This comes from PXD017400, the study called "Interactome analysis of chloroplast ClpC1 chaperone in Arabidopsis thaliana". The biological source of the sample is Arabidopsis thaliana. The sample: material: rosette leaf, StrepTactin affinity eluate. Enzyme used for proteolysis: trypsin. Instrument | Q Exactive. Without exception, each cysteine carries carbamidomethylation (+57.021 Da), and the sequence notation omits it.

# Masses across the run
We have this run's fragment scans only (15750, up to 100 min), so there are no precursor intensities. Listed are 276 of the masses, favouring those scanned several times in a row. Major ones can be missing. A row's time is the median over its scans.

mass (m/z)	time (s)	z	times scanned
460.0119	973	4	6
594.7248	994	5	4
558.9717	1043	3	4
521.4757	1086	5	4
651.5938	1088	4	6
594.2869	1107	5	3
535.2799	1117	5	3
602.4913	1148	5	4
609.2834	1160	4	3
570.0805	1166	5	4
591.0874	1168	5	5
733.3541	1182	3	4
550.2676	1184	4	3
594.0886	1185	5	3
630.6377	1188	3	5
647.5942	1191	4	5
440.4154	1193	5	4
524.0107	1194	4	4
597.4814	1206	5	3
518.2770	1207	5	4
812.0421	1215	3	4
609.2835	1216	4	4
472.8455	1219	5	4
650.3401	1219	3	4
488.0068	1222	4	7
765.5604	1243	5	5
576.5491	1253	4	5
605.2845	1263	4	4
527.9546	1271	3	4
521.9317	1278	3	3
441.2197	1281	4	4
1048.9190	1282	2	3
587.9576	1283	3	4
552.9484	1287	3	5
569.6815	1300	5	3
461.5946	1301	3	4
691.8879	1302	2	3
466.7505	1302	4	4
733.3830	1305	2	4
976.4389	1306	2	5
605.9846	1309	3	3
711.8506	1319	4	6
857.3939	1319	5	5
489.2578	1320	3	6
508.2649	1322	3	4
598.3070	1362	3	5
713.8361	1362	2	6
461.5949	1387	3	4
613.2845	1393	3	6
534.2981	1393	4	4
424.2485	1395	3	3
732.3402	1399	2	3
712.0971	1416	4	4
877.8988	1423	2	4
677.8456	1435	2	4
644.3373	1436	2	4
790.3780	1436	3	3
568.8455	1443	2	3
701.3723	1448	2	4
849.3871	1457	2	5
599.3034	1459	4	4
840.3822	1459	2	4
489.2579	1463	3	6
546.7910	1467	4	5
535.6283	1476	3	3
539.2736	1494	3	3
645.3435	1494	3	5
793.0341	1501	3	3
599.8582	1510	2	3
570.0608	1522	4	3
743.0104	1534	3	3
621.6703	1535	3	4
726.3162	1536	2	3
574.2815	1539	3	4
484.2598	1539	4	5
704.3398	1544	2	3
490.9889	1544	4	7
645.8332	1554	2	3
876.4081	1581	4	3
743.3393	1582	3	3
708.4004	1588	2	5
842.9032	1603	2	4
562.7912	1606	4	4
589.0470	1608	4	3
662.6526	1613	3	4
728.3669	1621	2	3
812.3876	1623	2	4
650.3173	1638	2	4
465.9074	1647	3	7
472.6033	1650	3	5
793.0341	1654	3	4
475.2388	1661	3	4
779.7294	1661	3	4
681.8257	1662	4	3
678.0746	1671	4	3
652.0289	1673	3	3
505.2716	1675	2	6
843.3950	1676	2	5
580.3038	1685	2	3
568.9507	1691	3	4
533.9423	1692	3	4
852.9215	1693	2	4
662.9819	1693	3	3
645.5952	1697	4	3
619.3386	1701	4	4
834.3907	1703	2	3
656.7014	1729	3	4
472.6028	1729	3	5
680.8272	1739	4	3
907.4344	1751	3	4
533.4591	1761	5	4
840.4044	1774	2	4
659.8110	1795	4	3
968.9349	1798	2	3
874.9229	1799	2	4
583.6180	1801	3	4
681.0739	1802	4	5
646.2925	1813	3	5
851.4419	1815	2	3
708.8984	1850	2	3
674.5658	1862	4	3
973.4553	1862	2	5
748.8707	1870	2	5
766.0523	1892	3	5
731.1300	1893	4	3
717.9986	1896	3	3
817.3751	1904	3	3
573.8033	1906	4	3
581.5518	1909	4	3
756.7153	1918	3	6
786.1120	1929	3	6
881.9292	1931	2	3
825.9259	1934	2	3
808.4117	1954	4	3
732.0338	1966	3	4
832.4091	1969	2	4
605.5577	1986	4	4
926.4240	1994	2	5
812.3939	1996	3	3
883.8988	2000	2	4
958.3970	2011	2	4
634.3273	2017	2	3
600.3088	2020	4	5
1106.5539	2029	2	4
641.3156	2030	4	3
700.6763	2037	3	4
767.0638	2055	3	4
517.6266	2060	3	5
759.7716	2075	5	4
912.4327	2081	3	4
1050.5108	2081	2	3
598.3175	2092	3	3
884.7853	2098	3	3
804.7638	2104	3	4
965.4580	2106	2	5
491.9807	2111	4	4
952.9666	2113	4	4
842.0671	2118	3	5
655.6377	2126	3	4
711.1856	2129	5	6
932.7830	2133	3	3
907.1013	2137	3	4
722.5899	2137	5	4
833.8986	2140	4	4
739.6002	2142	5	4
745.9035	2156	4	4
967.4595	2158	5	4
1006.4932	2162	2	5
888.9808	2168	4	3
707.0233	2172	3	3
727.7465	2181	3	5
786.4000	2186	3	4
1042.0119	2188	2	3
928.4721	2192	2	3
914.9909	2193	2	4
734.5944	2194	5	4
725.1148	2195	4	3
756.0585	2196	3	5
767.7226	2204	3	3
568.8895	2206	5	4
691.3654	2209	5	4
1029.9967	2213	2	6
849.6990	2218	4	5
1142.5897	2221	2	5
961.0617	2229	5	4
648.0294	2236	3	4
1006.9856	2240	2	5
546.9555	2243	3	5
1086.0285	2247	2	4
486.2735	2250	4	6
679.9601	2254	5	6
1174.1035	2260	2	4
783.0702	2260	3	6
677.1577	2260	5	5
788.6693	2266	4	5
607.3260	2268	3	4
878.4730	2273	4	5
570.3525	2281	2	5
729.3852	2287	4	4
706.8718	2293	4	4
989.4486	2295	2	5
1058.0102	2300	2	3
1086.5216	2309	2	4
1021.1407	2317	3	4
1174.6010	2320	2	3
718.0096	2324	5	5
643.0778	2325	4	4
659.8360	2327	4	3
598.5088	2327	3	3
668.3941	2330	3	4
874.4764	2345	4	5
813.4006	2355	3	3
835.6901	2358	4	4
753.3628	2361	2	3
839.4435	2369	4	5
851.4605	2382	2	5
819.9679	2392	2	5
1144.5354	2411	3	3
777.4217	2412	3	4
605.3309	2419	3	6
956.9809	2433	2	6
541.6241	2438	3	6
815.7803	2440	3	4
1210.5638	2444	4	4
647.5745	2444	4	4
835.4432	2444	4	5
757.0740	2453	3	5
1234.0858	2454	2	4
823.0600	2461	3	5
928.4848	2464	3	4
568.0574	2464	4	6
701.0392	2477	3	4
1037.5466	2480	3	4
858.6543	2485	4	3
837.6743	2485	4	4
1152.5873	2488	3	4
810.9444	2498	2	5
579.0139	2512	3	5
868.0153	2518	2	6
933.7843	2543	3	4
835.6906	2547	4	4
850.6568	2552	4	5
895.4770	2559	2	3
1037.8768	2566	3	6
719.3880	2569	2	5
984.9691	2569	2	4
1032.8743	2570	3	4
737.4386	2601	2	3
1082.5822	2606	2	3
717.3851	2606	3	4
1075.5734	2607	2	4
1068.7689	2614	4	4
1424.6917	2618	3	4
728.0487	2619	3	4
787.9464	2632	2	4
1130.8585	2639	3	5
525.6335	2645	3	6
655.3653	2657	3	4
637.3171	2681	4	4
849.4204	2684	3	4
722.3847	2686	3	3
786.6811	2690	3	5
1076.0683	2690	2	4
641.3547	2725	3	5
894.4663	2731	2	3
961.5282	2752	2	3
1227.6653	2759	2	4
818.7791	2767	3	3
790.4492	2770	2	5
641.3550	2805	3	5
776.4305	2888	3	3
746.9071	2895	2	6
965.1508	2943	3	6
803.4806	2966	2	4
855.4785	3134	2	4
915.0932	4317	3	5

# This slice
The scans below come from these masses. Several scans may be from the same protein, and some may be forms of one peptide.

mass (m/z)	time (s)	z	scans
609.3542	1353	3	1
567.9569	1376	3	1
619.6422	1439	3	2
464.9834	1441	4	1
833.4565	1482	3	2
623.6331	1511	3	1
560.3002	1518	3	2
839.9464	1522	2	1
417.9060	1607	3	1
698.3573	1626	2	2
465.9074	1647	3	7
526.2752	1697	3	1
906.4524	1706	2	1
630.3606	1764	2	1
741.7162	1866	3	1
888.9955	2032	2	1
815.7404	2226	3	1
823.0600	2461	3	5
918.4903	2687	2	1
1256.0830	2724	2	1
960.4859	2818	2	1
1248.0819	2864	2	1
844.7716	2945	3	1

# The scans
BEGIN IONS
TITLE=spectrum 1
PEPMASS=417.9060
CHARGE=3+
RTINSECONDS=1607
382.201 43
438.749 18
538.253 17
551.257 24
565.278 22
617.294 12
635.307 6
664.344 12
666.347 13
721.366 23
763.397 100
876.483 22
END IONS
Assignments: 382.20 -> y6++; 438.75 -> y7++; 538.25 -> y4; 617.29 -> internal PKDFE; 666.35 -> y5; 763.40 -> y6; 876.48 -> y7
Candidate sequences:
1. YVILPKDFEK, 90%

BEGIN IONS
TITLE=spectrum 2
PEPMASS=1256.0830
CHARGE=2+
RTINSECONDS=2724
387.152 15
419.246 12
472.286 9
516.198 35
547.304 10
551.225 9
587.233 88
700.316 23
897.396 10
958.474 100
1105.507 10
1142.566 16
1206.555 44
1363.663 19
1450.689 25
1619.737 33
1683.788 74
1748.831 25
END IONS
Assignments: 387.15 -> b4; 419.25 -> y3; 516.20 -> b5; 547.30 -> y4; 587.23 -> b6; 700.32 -> b7; 897.40 -> b9-H2O; 958.47 -> y8; 1105.51 -> y9; 1142.57 -> y10-CH4SO; 1206.56 -> y10; 1683.79 -> y15
Candidate sequences:
1. [+27.9949]-SAAEEALQSFSGVTM[+15.9949]PNAEQPFR, 40%
2. something else, 60%

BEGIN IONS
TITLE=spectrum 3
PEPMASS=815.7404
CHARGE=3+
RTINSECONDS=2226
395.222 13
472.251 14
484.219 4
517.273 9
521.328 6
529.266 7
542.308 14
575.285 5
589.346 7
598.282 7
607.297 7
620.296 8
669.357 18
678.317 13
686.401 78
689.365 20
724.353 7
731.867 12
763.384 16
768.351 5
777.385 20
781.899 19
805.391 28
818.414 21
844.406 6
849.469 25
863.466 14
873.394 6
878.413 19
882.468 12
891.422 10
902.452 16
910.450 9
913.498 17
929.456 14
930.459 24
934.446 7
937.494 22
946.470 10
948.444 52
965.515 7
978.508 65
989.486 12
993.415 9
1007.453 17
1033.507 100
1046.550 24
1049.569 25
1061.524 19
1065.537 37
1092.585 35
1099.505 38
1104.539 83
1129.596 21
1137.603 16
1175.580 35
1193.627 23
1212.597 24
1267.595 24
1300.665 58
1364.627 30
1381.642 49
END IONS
Assignments: 395.22 -> y3; 542.31 -> y4; 678.32 -> b6; 689.37 -> y5; 777.39 -> b7; 818.41 -> y6; 873.39 -> b9-H2O; 891.42 -> b9; 929.46 -> y7-NH3; 930.46 -> y7-NH3 13C; 946.47 -> y7; 948.44 -> b10; 1033.51 -> y8; 1061.52 -> b11; 1104.54 -> y9; 1175.58 -> b12; 1267.60 -> y10; 1364.63 -> y11-NH3; 1381.64 -> y11
Candidate sequences:
1. FTKDDAVGGGINYASQEFFFTK with an M+3 precursor, 90%

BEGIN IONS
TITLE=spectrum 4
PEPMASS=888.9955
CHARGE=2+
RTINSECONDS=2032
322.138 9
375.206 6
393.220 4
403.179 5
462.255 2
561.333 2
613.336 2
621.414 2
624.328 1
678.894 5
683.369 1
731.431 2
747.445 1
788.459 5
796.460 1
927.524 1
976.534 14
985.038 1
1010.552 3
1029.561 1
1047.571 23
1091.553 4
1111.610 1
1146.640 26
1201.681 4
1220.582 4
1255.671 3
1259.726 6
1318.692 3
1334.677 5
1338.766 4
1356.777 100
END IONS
Assignments: 322.14 -> b3; 462.26 -> y4; 613.34 -> b6-H2O; 678.89 -> y14++; 731.43 -> y7; 788.46 -> y8; 976.53 -> y10; 1029.56 -> y11-H2O; 1047.57 -> y11; 1146.64 -> y12; 1259.73 -> y13; 1338.77 -> y14-H2O; 1356.78 -> y14
Candidate sequences:
1. YGTVPIVASTGGLVDTVK, 99%

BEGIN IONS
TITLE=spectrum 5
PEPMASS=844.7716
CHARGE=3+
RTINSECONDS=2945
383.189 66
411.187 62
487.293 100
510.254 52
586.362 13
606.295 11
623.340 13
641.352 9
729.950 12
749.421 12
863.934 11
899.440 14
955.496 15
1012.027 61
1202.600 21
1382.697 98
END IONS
Assignments: 411.19 -> b4; 487.29 -> y4; 510.25 -> b5; 586.36 -> y5; 623.34 -> b6; 749.42 -> y6; 955.50 -> y16++; 1012.03 -> y17++; 1202.60 -> y10-NH3; 1382.70 -> y11
Candidate sequences:
1. [-17.0265]-QEGLVLLADEVYQENVYVPDKK, 90%

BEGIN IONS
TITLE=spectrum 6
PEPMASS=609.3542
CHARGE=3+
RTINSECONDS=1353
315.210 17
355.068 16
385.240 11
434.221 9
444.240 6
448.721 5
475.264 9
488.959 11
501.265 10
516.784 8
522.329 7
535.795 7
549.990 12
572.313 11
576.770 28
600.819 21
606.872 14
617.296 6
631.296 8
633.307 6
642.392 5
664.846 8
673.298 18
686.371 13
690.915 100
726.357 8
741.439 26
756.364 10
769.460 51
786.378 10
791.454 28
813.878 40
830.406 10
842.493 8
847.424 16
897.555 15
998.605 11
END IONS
Assignments: 606.87 -> y12++; 642.39 -> y13++; 690.92 -> y14++; 741.44 -> y15++; 769.46 -> y8; 842.49 -> y17++; 897.56 -> y9; 998.61 -> y10
Candidate sequences:
1. AATTTPATLTKPVGVNVGK, 90%

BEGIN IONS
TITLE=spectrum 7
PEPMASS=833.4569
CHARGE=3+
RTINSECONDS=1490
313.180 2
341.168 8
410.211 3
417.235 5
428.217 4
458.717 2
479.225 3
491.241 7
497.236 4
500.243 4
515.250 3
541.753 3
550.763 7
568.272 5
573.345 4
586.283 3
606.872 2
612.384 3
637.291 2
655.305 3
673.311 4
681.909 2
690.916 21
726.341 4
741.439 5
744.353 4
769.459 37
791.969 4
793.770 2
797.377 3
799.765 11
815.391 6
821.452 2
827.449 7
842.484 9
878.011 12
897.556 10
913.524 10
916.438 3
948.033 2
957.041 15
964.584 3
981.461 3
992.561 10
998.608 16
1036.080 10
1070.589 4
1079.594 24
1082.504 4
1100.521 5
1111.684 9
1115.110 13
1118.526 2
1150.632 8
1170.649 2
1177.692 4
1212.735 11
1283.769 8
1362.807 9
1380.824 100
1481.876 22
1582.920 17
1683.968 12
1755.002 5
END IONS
Against scan 6, the neutral mass is about 672.31 Da heavier. Shared peaks include that scan's y8, y9, y10, y12++, y14++, y15++ and y17++.
Assignments: 428.22 -> b5; 497.24 -> b6-H2O; 515.25 -> b6; 568.27 -> b7-H2O; 586.28 -> b7; 606.87 -> y12++; 655.31 -> b8-H2O; 673.31 -> b8; 681.91 -> y14-H2O++; 690.92 -> y14++; 726.34 -> b9-H2O; 741.44 -> y15++; 744.35 -> b9; 769.46 -> y8; 791.97 -> y16++; 797.38 -> b10-H2O; 815.39 -> b10; 827.45 -> prec-H2O+++; 842.48 -> y17++; 878.01 -> y18++; 897.56 -> y9; 913.52 -> y19++; 916.44 -> b11; 948.03 -> y20-H2O++; 957.04 -> y20++; 992.56 -> y21++; 998.61 -> y10; 1036.08 -> y22++; 1070.59 -> y23-H2O++; 1079.59 -> y23++; 1100.52 -> b13-H2O; 1111.68 -> y11; 1115.11 -> y24++; 1118.53 -> b13; 1150.63 -> y25++; 1212.74 -> y12; 1283.77 -> y13; 1362.81 -> y14-H2O; 1380.82 -> y14; 1481.88 -> y15; 1582.92 -> y16; 1683.97 -> y17; 1755.00 -> y18
Candidate sequences:
1. TPAASSASAATTTPATLTKPVGVNVGK, 99%

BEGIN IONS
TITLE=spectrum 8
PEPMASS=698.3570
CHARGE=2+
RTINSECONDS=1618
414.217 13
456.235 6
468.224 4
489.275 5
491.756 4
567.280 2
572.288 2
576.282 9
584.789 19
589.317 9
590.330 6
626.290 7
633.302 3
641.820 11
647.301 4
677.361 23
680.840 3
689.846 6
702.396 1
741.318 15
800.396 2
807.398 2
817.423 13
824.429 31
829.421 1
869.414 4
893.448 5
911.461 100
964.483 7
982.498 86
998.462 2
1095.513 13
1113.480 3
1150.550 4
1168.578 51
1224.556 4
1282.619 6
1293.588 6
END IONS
Assignments: 414.22 -> b3; 456.24 -> y8++; 468.22 -> b4-NH3; 489.28 -> y4; 491.76 -> y9++; 572.29 -> b5; 576.28 -> y10-NH3++; 584.79 -> y10++; 590.33 -> y5; 633.30 -> y11-NH3++; 641.82 -> y11++; 677.36 -> y6; 689.85 -> prec-NH3++; 807.40 -> y7-NH3; 824.43 -> y7; 893.45 -> y8-H2O; 911.46 -> y8; 964.48 -> y9-H2O; 982.50 -> y9; 1150.55 -> y10-H2O; 1168.58 -> y10; 1282.62 -> y11
Candidate sequences:
1. LNWASFSTGEKR, 50%
2. INWASFSTGEKR, 50%
These differ only by I and L, which have the same mass.
Likely also present: RIGFDLDYDEKDSSYNR/3 at m/z 698.33, with 626.29 -> y5; 702.40 -> b6; 741.32 -> y6; 817.42 -> b7; 869.41 -> y7; 998.46 -> y8; 1095.51 -> b9; 1113.48 -> y9; 1224.56 -> b10

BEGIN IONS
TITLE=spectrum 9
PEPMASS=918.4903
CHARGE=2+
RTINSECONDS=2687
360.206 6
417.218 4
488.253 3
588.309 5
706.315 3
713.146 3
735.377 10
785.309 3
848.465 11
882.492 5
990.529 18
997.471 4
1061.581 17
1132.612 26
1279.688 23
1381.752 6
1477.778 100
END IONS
Assignments: 488.25 -> internal PTFAA; 588.31 -> y5; 735.38 -> y6; 848.47 -> y7; 990.53 -> y9; 1061.58 -> y10; 1132.61 -> y11; 1279.69 -> y12; 1477.78 -> y14
Candidate sequences:
1. GSLTPTFAAAALFIDNAR, 90%

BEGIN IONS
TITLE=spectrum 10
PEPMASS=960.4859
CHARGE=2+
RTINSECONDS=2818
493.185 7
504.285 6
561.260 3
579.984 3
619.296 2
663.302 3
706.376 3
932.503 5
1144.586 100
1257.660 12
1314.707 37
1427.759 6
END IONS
Assignments: 493.19 -> b4; 504.29 -> y4; 619.30 -> y5; 663.30 -> b6; 932.50 -> y8; 1144.59 -> y10; 1257.66 -> y11; 1314.71 -> y12; 1427.76 -> y13
Candidate sequences:
1. SFEELGLPDSLLDSLER, 90%

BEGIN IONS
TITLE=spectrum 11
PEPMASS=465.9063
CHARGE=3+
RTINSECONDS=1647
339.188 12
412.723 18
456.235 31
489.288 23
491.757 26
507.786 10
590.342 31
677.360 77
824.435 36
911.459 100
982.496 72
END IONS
Assignments: 339.19 -> y6++; 412.72 -> y7++; 456.24 -> y8++; 489.29 -> y4; 491.76 -> y9++; 590.34 -> y5; 677.36 -> y6; 824.44 -> y7; 911.46 -> y8; 982.50 -> y9
Candidate sequences:
1. LNWASFSTGEKR, 45%
2. INWASFSTGEKR, 45%
These differ only by I and L, which have the same mass.

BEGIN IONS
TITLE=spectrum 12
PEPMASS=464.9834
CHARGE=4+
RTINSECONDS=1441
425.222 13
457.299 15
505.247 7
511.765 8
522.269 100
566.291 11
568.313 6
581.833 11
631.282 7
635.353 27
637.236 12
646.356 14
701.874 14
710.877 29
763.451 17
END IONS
Assignments: 505.25 -> y4-NH3; 522.27 -> y4; 581.83 -> y10++; 635.35 -> y5; 646.36 -> y11++; 701.87 -> y12-H2O++; 710.88 -> y12++; 763.45 -> y6
Candidate sequences:
1. SDSFEEKDGVKLPSYR, 90%

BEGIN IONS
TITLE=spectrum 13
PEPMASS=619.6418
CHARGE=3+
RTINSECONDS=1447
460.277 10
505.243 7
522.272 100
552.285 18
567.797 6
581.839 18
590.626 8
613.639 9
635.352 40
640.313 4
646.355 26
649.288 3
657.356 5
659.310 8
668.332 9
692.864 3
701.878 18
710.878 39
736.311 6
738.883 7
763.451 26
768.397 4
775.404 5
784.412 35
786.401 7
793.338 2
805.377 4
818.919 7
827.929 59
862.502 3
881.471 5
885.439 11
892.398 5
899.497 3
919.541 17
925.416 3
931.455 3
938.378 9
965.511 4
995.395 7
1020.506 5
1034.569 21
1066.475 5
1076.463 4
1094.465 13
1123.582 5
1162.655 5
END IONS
The same neutral mass as scan 12, at another charge and at about the same time. The peaks in common include scan 12's y4, y5, y6, y10++, y11++ and y12++.
Assignments: 460.28 -> y8++; 505.24 -> y4-NH3; 522.27 -> y4; 552.29 -> y14+++; 581.84 -> y10++; 590.63 -> y15+++; 613.64 -> prec-H2O+++; 635.35 -> y5; 646.36 -> y11++; 659.31 -> b12-H2O++; 668.33 -> b12++; 701.88 -> y12-H2O++; 710.88 -> y12++; 763.45 -> y6; 775.40 -> y13-H2O++; 784.41 -> y13++; 818.92 -> y14-H2O++; 827.93 -> y14++; 862.50 -> y7; 885.44 -> y15++; 919.54 -> y8; 938.38 -> b8; 995.40 -> b9; 1034.57 -> y9; 1066.48 -> a10; 1076.46 -> b10-H2O; 1094.47 -> b10; 1162.66 -> y10
Candidate sequences:
1. SDSFEEKDGVKLPSYR, 99%

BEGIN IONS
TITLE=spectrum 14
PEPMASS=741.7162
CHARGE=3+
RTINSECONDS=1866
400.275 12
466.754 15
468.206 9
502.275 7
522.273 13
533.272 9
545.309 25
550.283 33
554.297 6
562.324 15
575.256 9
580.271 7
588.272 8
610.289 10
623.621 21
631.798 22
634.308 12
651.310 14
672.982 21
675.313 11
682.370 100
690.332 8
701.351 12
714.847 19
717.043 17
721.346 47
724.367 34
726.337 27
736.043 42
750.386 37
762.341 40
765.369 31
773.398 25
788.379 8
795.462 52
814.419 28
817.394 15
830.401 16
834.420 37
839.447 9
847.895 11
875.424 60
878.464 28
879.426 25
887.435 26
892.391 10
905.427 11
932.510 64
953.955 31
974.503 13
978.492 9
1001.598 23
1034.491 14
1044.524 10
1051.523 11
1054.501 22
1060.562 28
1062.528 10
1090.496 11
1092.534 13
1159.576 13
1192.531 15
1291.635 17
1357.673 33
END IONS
Assignments: 466.75 -> y7++; 468.21 -> b5; 522.27 -> y8-NH3++; 545.31 -> y4; 682.37 -> y5; 714.85 -> b12++; 724.37 -> b7; 736.04 -> prec-NH3+++; 750.39 -> y11++; 795.46 -> y6; 814.42 -> y12++; 878.46 -> y13++; 887.44 -> b8; 932.51 -> y7; 1060.56 -> y8; 1291.64 -> b11
Candidate sequences:
1. [-17.0265]-QGEGLKQYYLQHIHELQR, 99%

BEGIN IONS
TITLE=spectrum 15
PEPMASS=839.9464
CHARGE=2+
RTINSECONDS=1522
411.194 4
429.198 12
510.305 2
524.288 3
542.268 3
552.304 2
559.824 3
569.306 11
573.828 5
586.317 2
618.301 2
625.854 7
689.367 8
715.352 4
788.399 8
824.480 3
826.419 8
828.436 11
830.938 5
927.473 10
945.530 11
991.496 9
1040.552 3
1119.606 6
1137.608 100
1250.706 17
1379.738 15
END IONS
Assignments: 411.19 -> b4-H2O; 429.20 -> b4; 552.30 -> y4; 569.31 -> y9++; 625.85 -> y10++; 689.37 -> y5; 715.35 -> internal PLTHHE; 826.42 -> y6; 830.94 -> prec-H2O++; 927.47 -> y7; 1040.55 -> y8; 1119.61 -> y9-H2O; 1137.61 -> y9; 1250.71 -> y10; 1379.74 -> y11
Candidate sequences:
1. EAVELPLTHHELYK, 99%

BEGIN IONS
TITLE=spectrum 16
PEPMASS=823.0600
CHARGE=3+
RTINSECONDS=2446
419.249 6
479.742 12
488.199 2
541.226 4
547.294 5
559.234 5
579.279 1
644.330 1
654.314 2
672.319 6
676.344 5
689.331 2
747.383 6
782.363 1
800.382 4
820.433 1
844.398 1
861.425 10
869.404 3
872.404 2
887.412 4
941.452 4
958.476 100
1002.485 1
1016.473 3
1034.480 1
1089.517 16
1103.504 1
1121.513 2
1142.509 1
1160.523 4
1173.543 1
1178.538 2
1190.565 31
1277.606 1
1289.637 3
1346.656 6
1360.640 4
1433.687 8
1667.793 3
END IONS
Assignments: 479.74 -> y8++; 488.20 -> b5; 541.23 -> b6-H2O; 547.29 -> y4; 559.23 -> b6; 644.33 -> a7; 654.31 -> b7-H2O; 672.32 -> b7; 676.34 -> y5; 747.38 -> y6; 782.36 -> b8-H2O; 800.38 -> b8; 844.40 -> y7-NH3; 861.43 -> y7; 869.40 -> b9-H2O; 887.41 -> b9; 941.45 -> y8-NH3; 958.48 -> y8; 1016.47 -> b10-H2O; 1034.48 -> b10; 1089.52 -> y9; 1103.50 -> b11-H2O; 1121.51 -> b11; 1160.52 -> b12-H2O; 1173.54 -> y10-NH3; 1178.54 -> b12; 1190.57 -> y10; 1277.61 -> b13; 1289.64 -> y11; 1346.66 -> y12; 1360.64 -> b14-H2O; 1433.69 -> y13; 1667.79 -> y15
Candidate sequences:
1. SAAEEALQSFSGVTMPNAEQPFR, 99%

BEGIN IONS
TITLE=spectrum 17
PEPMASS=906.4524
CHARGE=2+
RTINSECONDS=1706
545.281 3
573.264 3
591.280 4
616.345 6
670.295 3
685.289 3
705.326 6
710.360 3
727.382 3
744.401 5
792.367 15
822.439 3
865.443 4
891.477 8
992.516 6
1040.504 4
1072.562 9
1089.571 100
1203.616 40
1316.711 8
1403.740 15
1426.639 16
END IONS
Assignments: 545.28 -> y9++; 591.28 -> b6-H2O; 616.35 -> y5; 705.33 -> b7-H2O; 727.38 -> y6-NH3; 744.40 -> y6; 891.48 -> y7; 992.52 -> y8; 1072.56 -> y9-NH3; 1089.57 -> y9; 1203.62 -> y10; 1316.71 -> y11; 1403.74 -> y12
Candidate sequences:
1. GTSYSLNPTFQNNLQK, 99%

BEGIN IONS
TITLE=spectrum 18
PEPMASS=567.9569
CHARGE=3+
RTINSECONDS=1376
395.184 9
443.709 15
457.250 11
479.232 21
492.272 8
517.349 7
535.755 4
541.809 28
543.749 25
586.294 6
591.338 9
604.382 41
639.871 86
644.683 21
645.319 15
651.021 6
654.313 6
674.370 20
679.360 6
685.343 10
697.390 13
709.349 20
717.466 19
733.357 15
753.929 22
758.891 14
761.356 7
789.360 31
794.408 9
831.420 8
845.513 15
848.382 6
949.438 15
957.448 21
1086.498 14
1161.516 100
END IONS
Assignments: 457.25 -> y3; 586.29 -> y4; 645.32 -> y10++; 709.35 -> y11++; 733.36 -> y5; 758.89 -> y12++; 848.38 -> y6; 949.44 -> y7; 1161.52 -> y9
Candidate sequences:
1. ANVKKPDTDFEFYK, 99%

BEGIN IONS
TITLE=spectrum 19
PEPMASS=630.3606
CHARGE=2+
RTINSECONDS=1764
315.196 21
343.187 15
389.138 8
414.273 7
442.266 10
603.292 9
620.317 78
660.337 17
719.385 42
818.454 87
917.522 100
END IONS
Assignments: 414.27 -> a5; 442.27 -> b5; 603.29 -> y6-NH3; 620.32 -> y6; 719.39 -> y7; 818.45 -> y8; 917.52 -> y9
Candidate sequences:
1. ATGIVVVPGSGFR, 90%

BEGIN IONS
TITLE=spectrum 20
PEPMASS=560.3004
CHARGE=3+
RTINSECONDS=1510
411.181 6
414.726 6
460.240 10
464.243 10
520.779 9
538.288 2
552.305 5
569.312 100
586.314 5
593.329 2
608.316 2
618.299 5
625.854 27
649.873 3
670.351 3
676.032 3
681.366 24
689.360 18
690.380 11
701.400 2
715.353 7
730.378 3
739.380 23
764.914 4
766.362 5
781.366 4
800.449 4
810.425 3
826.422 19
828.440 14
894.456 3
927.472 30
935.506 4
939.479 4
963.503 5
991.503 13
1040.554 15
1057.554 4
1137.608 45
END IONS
The same neutral mass as scan 15, at another charge and at about the same time. Recurring here: scan 15's y4, y5, y6, y7, y8, y9, y9++ and y10++.
Assignments: 411.18 -> b4-H2O; 464.24 -> y7++; 520.78 -> y8++; 552.31 -> y4; 569.31 -> y9++; 586.31 -> internal PLTHH; 625.85 -> y10++; 681.37 -> y11-H2O++; 689.36 -> y5; 690.38 -> y11++; 715.35 -> internal PLTHHE; 826.42 -> y6; 927.47 -> y7; 1040.55 -> y8; 1137.61 -> y9
Candidate sequences:
1. EAVELPLTHHELYK, 99%

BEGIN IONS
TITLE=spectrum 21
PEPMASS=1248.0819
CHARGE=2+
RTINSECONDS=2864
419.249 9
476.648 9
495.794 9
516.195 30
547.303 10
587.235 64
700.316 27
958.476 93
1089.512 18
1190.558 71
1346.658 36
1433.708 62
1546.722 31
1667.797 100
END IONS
Assignments: 516.20 -> b5; 547.30 -> y4; 587.24 -> b6; 700.32 -> b7; 958.48 -> y8; 1089.51 -> y9; 1190.56 -> y10; 1346.66 -> y12; 1433.71 -> y13; 1667.80 -> y15
Candidate sequences:
1. [+27.9949]-SAAEEALQSFSGVTMPNAEQPFR, 30%
2. S[+27.9949]AAEEALQSFSGVTMPNAEQPFR, 5%
3. something else, 65%
Localization is not certain.

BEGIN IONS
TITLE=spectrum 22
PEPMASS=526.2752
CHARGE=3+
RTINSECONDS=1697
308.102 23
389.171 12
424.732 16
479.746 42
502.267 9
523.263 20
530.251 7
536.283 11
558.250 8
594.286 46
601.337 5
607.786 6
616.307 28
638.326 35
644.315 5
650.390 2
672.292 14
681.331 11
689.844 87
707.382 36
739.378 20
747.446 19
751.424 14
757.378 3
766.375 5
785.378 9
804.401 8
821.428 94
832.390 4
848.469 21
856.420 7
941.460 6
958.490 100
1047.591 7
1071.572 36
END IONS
Assignments: 479.75 -> y8++; 523.26 -> y4; 536.28 -> y9++; 558.25 -> internal FCIH; 607.79 -> y10-NH3++; 616.31 -> y10++; 681.33 -> y11-NH3++; 689.84 -> y11++; 707.38 -> y6; 739.38 -> y12++; 804.40 -> y7-NH3; 821.43 -> y7; 941.46 -> y8-NH3; 958.49 -> y8; 1071.57 -> y9
Candidate sequences:
1. VVFCIHNIAYQGR, 99%

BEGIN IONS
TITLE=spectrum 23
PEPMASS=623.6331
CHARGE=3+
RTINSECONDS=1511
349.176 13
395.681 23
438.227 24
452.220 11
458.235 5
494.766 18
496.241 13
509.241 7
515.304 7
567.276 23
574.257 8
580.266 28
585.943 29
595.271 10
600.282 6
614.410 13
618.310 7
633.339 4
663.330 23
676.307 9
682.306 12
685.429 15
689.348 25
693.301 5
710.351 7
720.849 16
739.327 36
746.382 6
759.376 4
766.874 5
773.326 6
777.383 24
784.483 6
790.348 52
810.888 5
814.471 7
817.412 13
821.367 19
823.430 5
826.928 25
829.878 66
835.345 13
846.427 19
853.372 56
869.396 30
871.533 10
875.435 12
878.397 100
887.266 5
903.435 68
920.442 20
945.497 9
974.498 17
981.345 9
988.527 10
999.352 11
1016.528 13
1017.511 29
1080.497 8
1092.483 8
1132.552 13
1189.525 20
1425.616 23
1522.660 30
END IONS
Assignments: 349.18 -> y3; 452.22 -> b8++; 496.24 -> y4; 567.28 -> y5; 676.31 -> internal PSYRGD; 682.31 -> y6; 739.33 -> y7; 821.37 -> y15-NH3++; 829.88 -> y15++; 853.37 -> y8; 869.40 -> y16-H2O++; 875.44 -> a8; 878.40 -> y16++; 903.44 -> b8; 988.53 -> a9; 1016.53 -> b9; 1080.50 -> y10
Candidate sequences:
1. LPSYRGDNINGDAFDSK, 99%

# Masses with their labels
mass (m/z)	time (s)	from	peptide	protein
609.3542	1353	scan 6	AATTTPATLTKPVGVNVGK	Phospho-2-dehydro-3-deoxyheptonate aldolase (Q9SK84)
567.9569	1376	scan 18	ANVKKPDTDFEFYK	RPT3
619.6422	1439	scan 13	SDSFEEKDGVKLPSYR	Phospho-2-dehydro-3-deoxyheptonate aldolase (Q9SK84)
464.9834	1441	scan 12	SDSFEEKDGVKLPSYR	Phospho-2-dehydro-3-deoxyheptonate aldolase (Q9SK84)
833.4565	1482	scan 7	TPAASSASAATTTPATLTKPVGVNVGK	Phospho-2-dehydro-3-deoxyheptonate aldolase (Q9SK84)
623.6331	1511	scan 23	LPSYRGDNINGDAFDSK	Phospho-2-dehydro-3-deoxyheptonate aldolase (Q9SK84)
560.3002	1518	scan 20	EAVELPLTHHELYK	RPT3
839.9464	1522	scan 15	EAVELPLTHHELYK	RPT3
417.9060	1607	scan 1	YVILPKDFEK	RPT3
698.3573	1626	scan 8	LNWASFSTGEKR (I or L uncertain)	RBP47A (or a close relative)
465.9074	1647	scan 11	LNWASFSTGEKR (I or L uncertain)	RBP47A (or a close relative)
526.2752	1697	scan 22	VVFCIHNIAYQGR	GBSS1
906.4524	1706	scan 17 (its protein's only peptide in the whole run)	GTSYSLNPTFQNNLQK	TFB2 (rests on one peptide)
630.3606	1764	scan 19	ATGIVVVPGSGFR	ALAAT1
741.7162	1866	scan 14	[-17.0265]-QGEGLKQYYLQHIHELQR	RPT6A
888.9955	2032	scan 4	YGTVPIVASTGGLVDTVK	GBSS1
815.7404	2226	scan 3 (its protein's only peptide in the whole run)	FTKDDAVGGGINYASQEFFFTK with an M+3 precursor	RANBPM (rests on one peptide)
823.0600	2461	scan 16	SAAEEALQSFSGVTMPNAEQPFR	RBP47A
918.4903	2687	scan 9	GSLTPTFAAAALFIDNAR	G6PD2 (or a close relative)
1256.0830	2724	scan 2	[+27.9949]-SAAEEALQSFSGVTM[+15.9949]PNAEQPFR (only a guess)	RBP47A, if the peptide is right
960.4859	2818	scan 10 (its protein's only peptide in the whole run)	SFEELGLPDSLLDSLER	RH47 (rests on one peptide)
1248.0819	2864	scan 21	[+27.9949]-SAAEEALQSFSGVTMPNAEQPFR (only a guess)	RBP47A, if the peptide is right
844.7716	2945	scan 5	[-17.0265]-QEGLVLLADEVYQENVYVPDKK	ALAAT1 (or a close relative)

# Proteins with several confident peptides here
- Scans 1, 15, 18 and 20: 3 peptides of 26S proteasome regulatory subunit 6B homolog (RPT3, Q9SEI4). These scans cover residues 169-182, 382-391 and 395-408 of its 408 residues.
- Scans 4 and 22: 2 peptides of Granule-bound starch synthase 1, chloroplastic/amyloplastic (GBSS1, Q9MAQ0). These scans cover residues 260-272 and 498-515 of its 610 residues.
- Scans 5 and 19: 2 peptides of Alanine aminotransferase 1, mitochondrial (ALAAT1, F4I7I0). These scans cover residues 311-332 and 492-504 of its 543 residues. 1 of the peptides could also come from a close relative.
- Scans 6, 7, 12, 13 and 23: 4 peptides of Phospho-2-dehydro-3-deoxyheptonate aldolase (At1g22410, Q9SK84). These scans cover residues 46-72 and 188-215 of its 527 residues.
- Scans 8, 11 and 16: 2 peptides of Polyadenylate-binding protein RBP47A (RBP47A, F4I3B3). These scans cover residues 171-205 of its 445 residues. 1 of the peptides could also come from a close relative. Scans 2 and 21 may belong here too.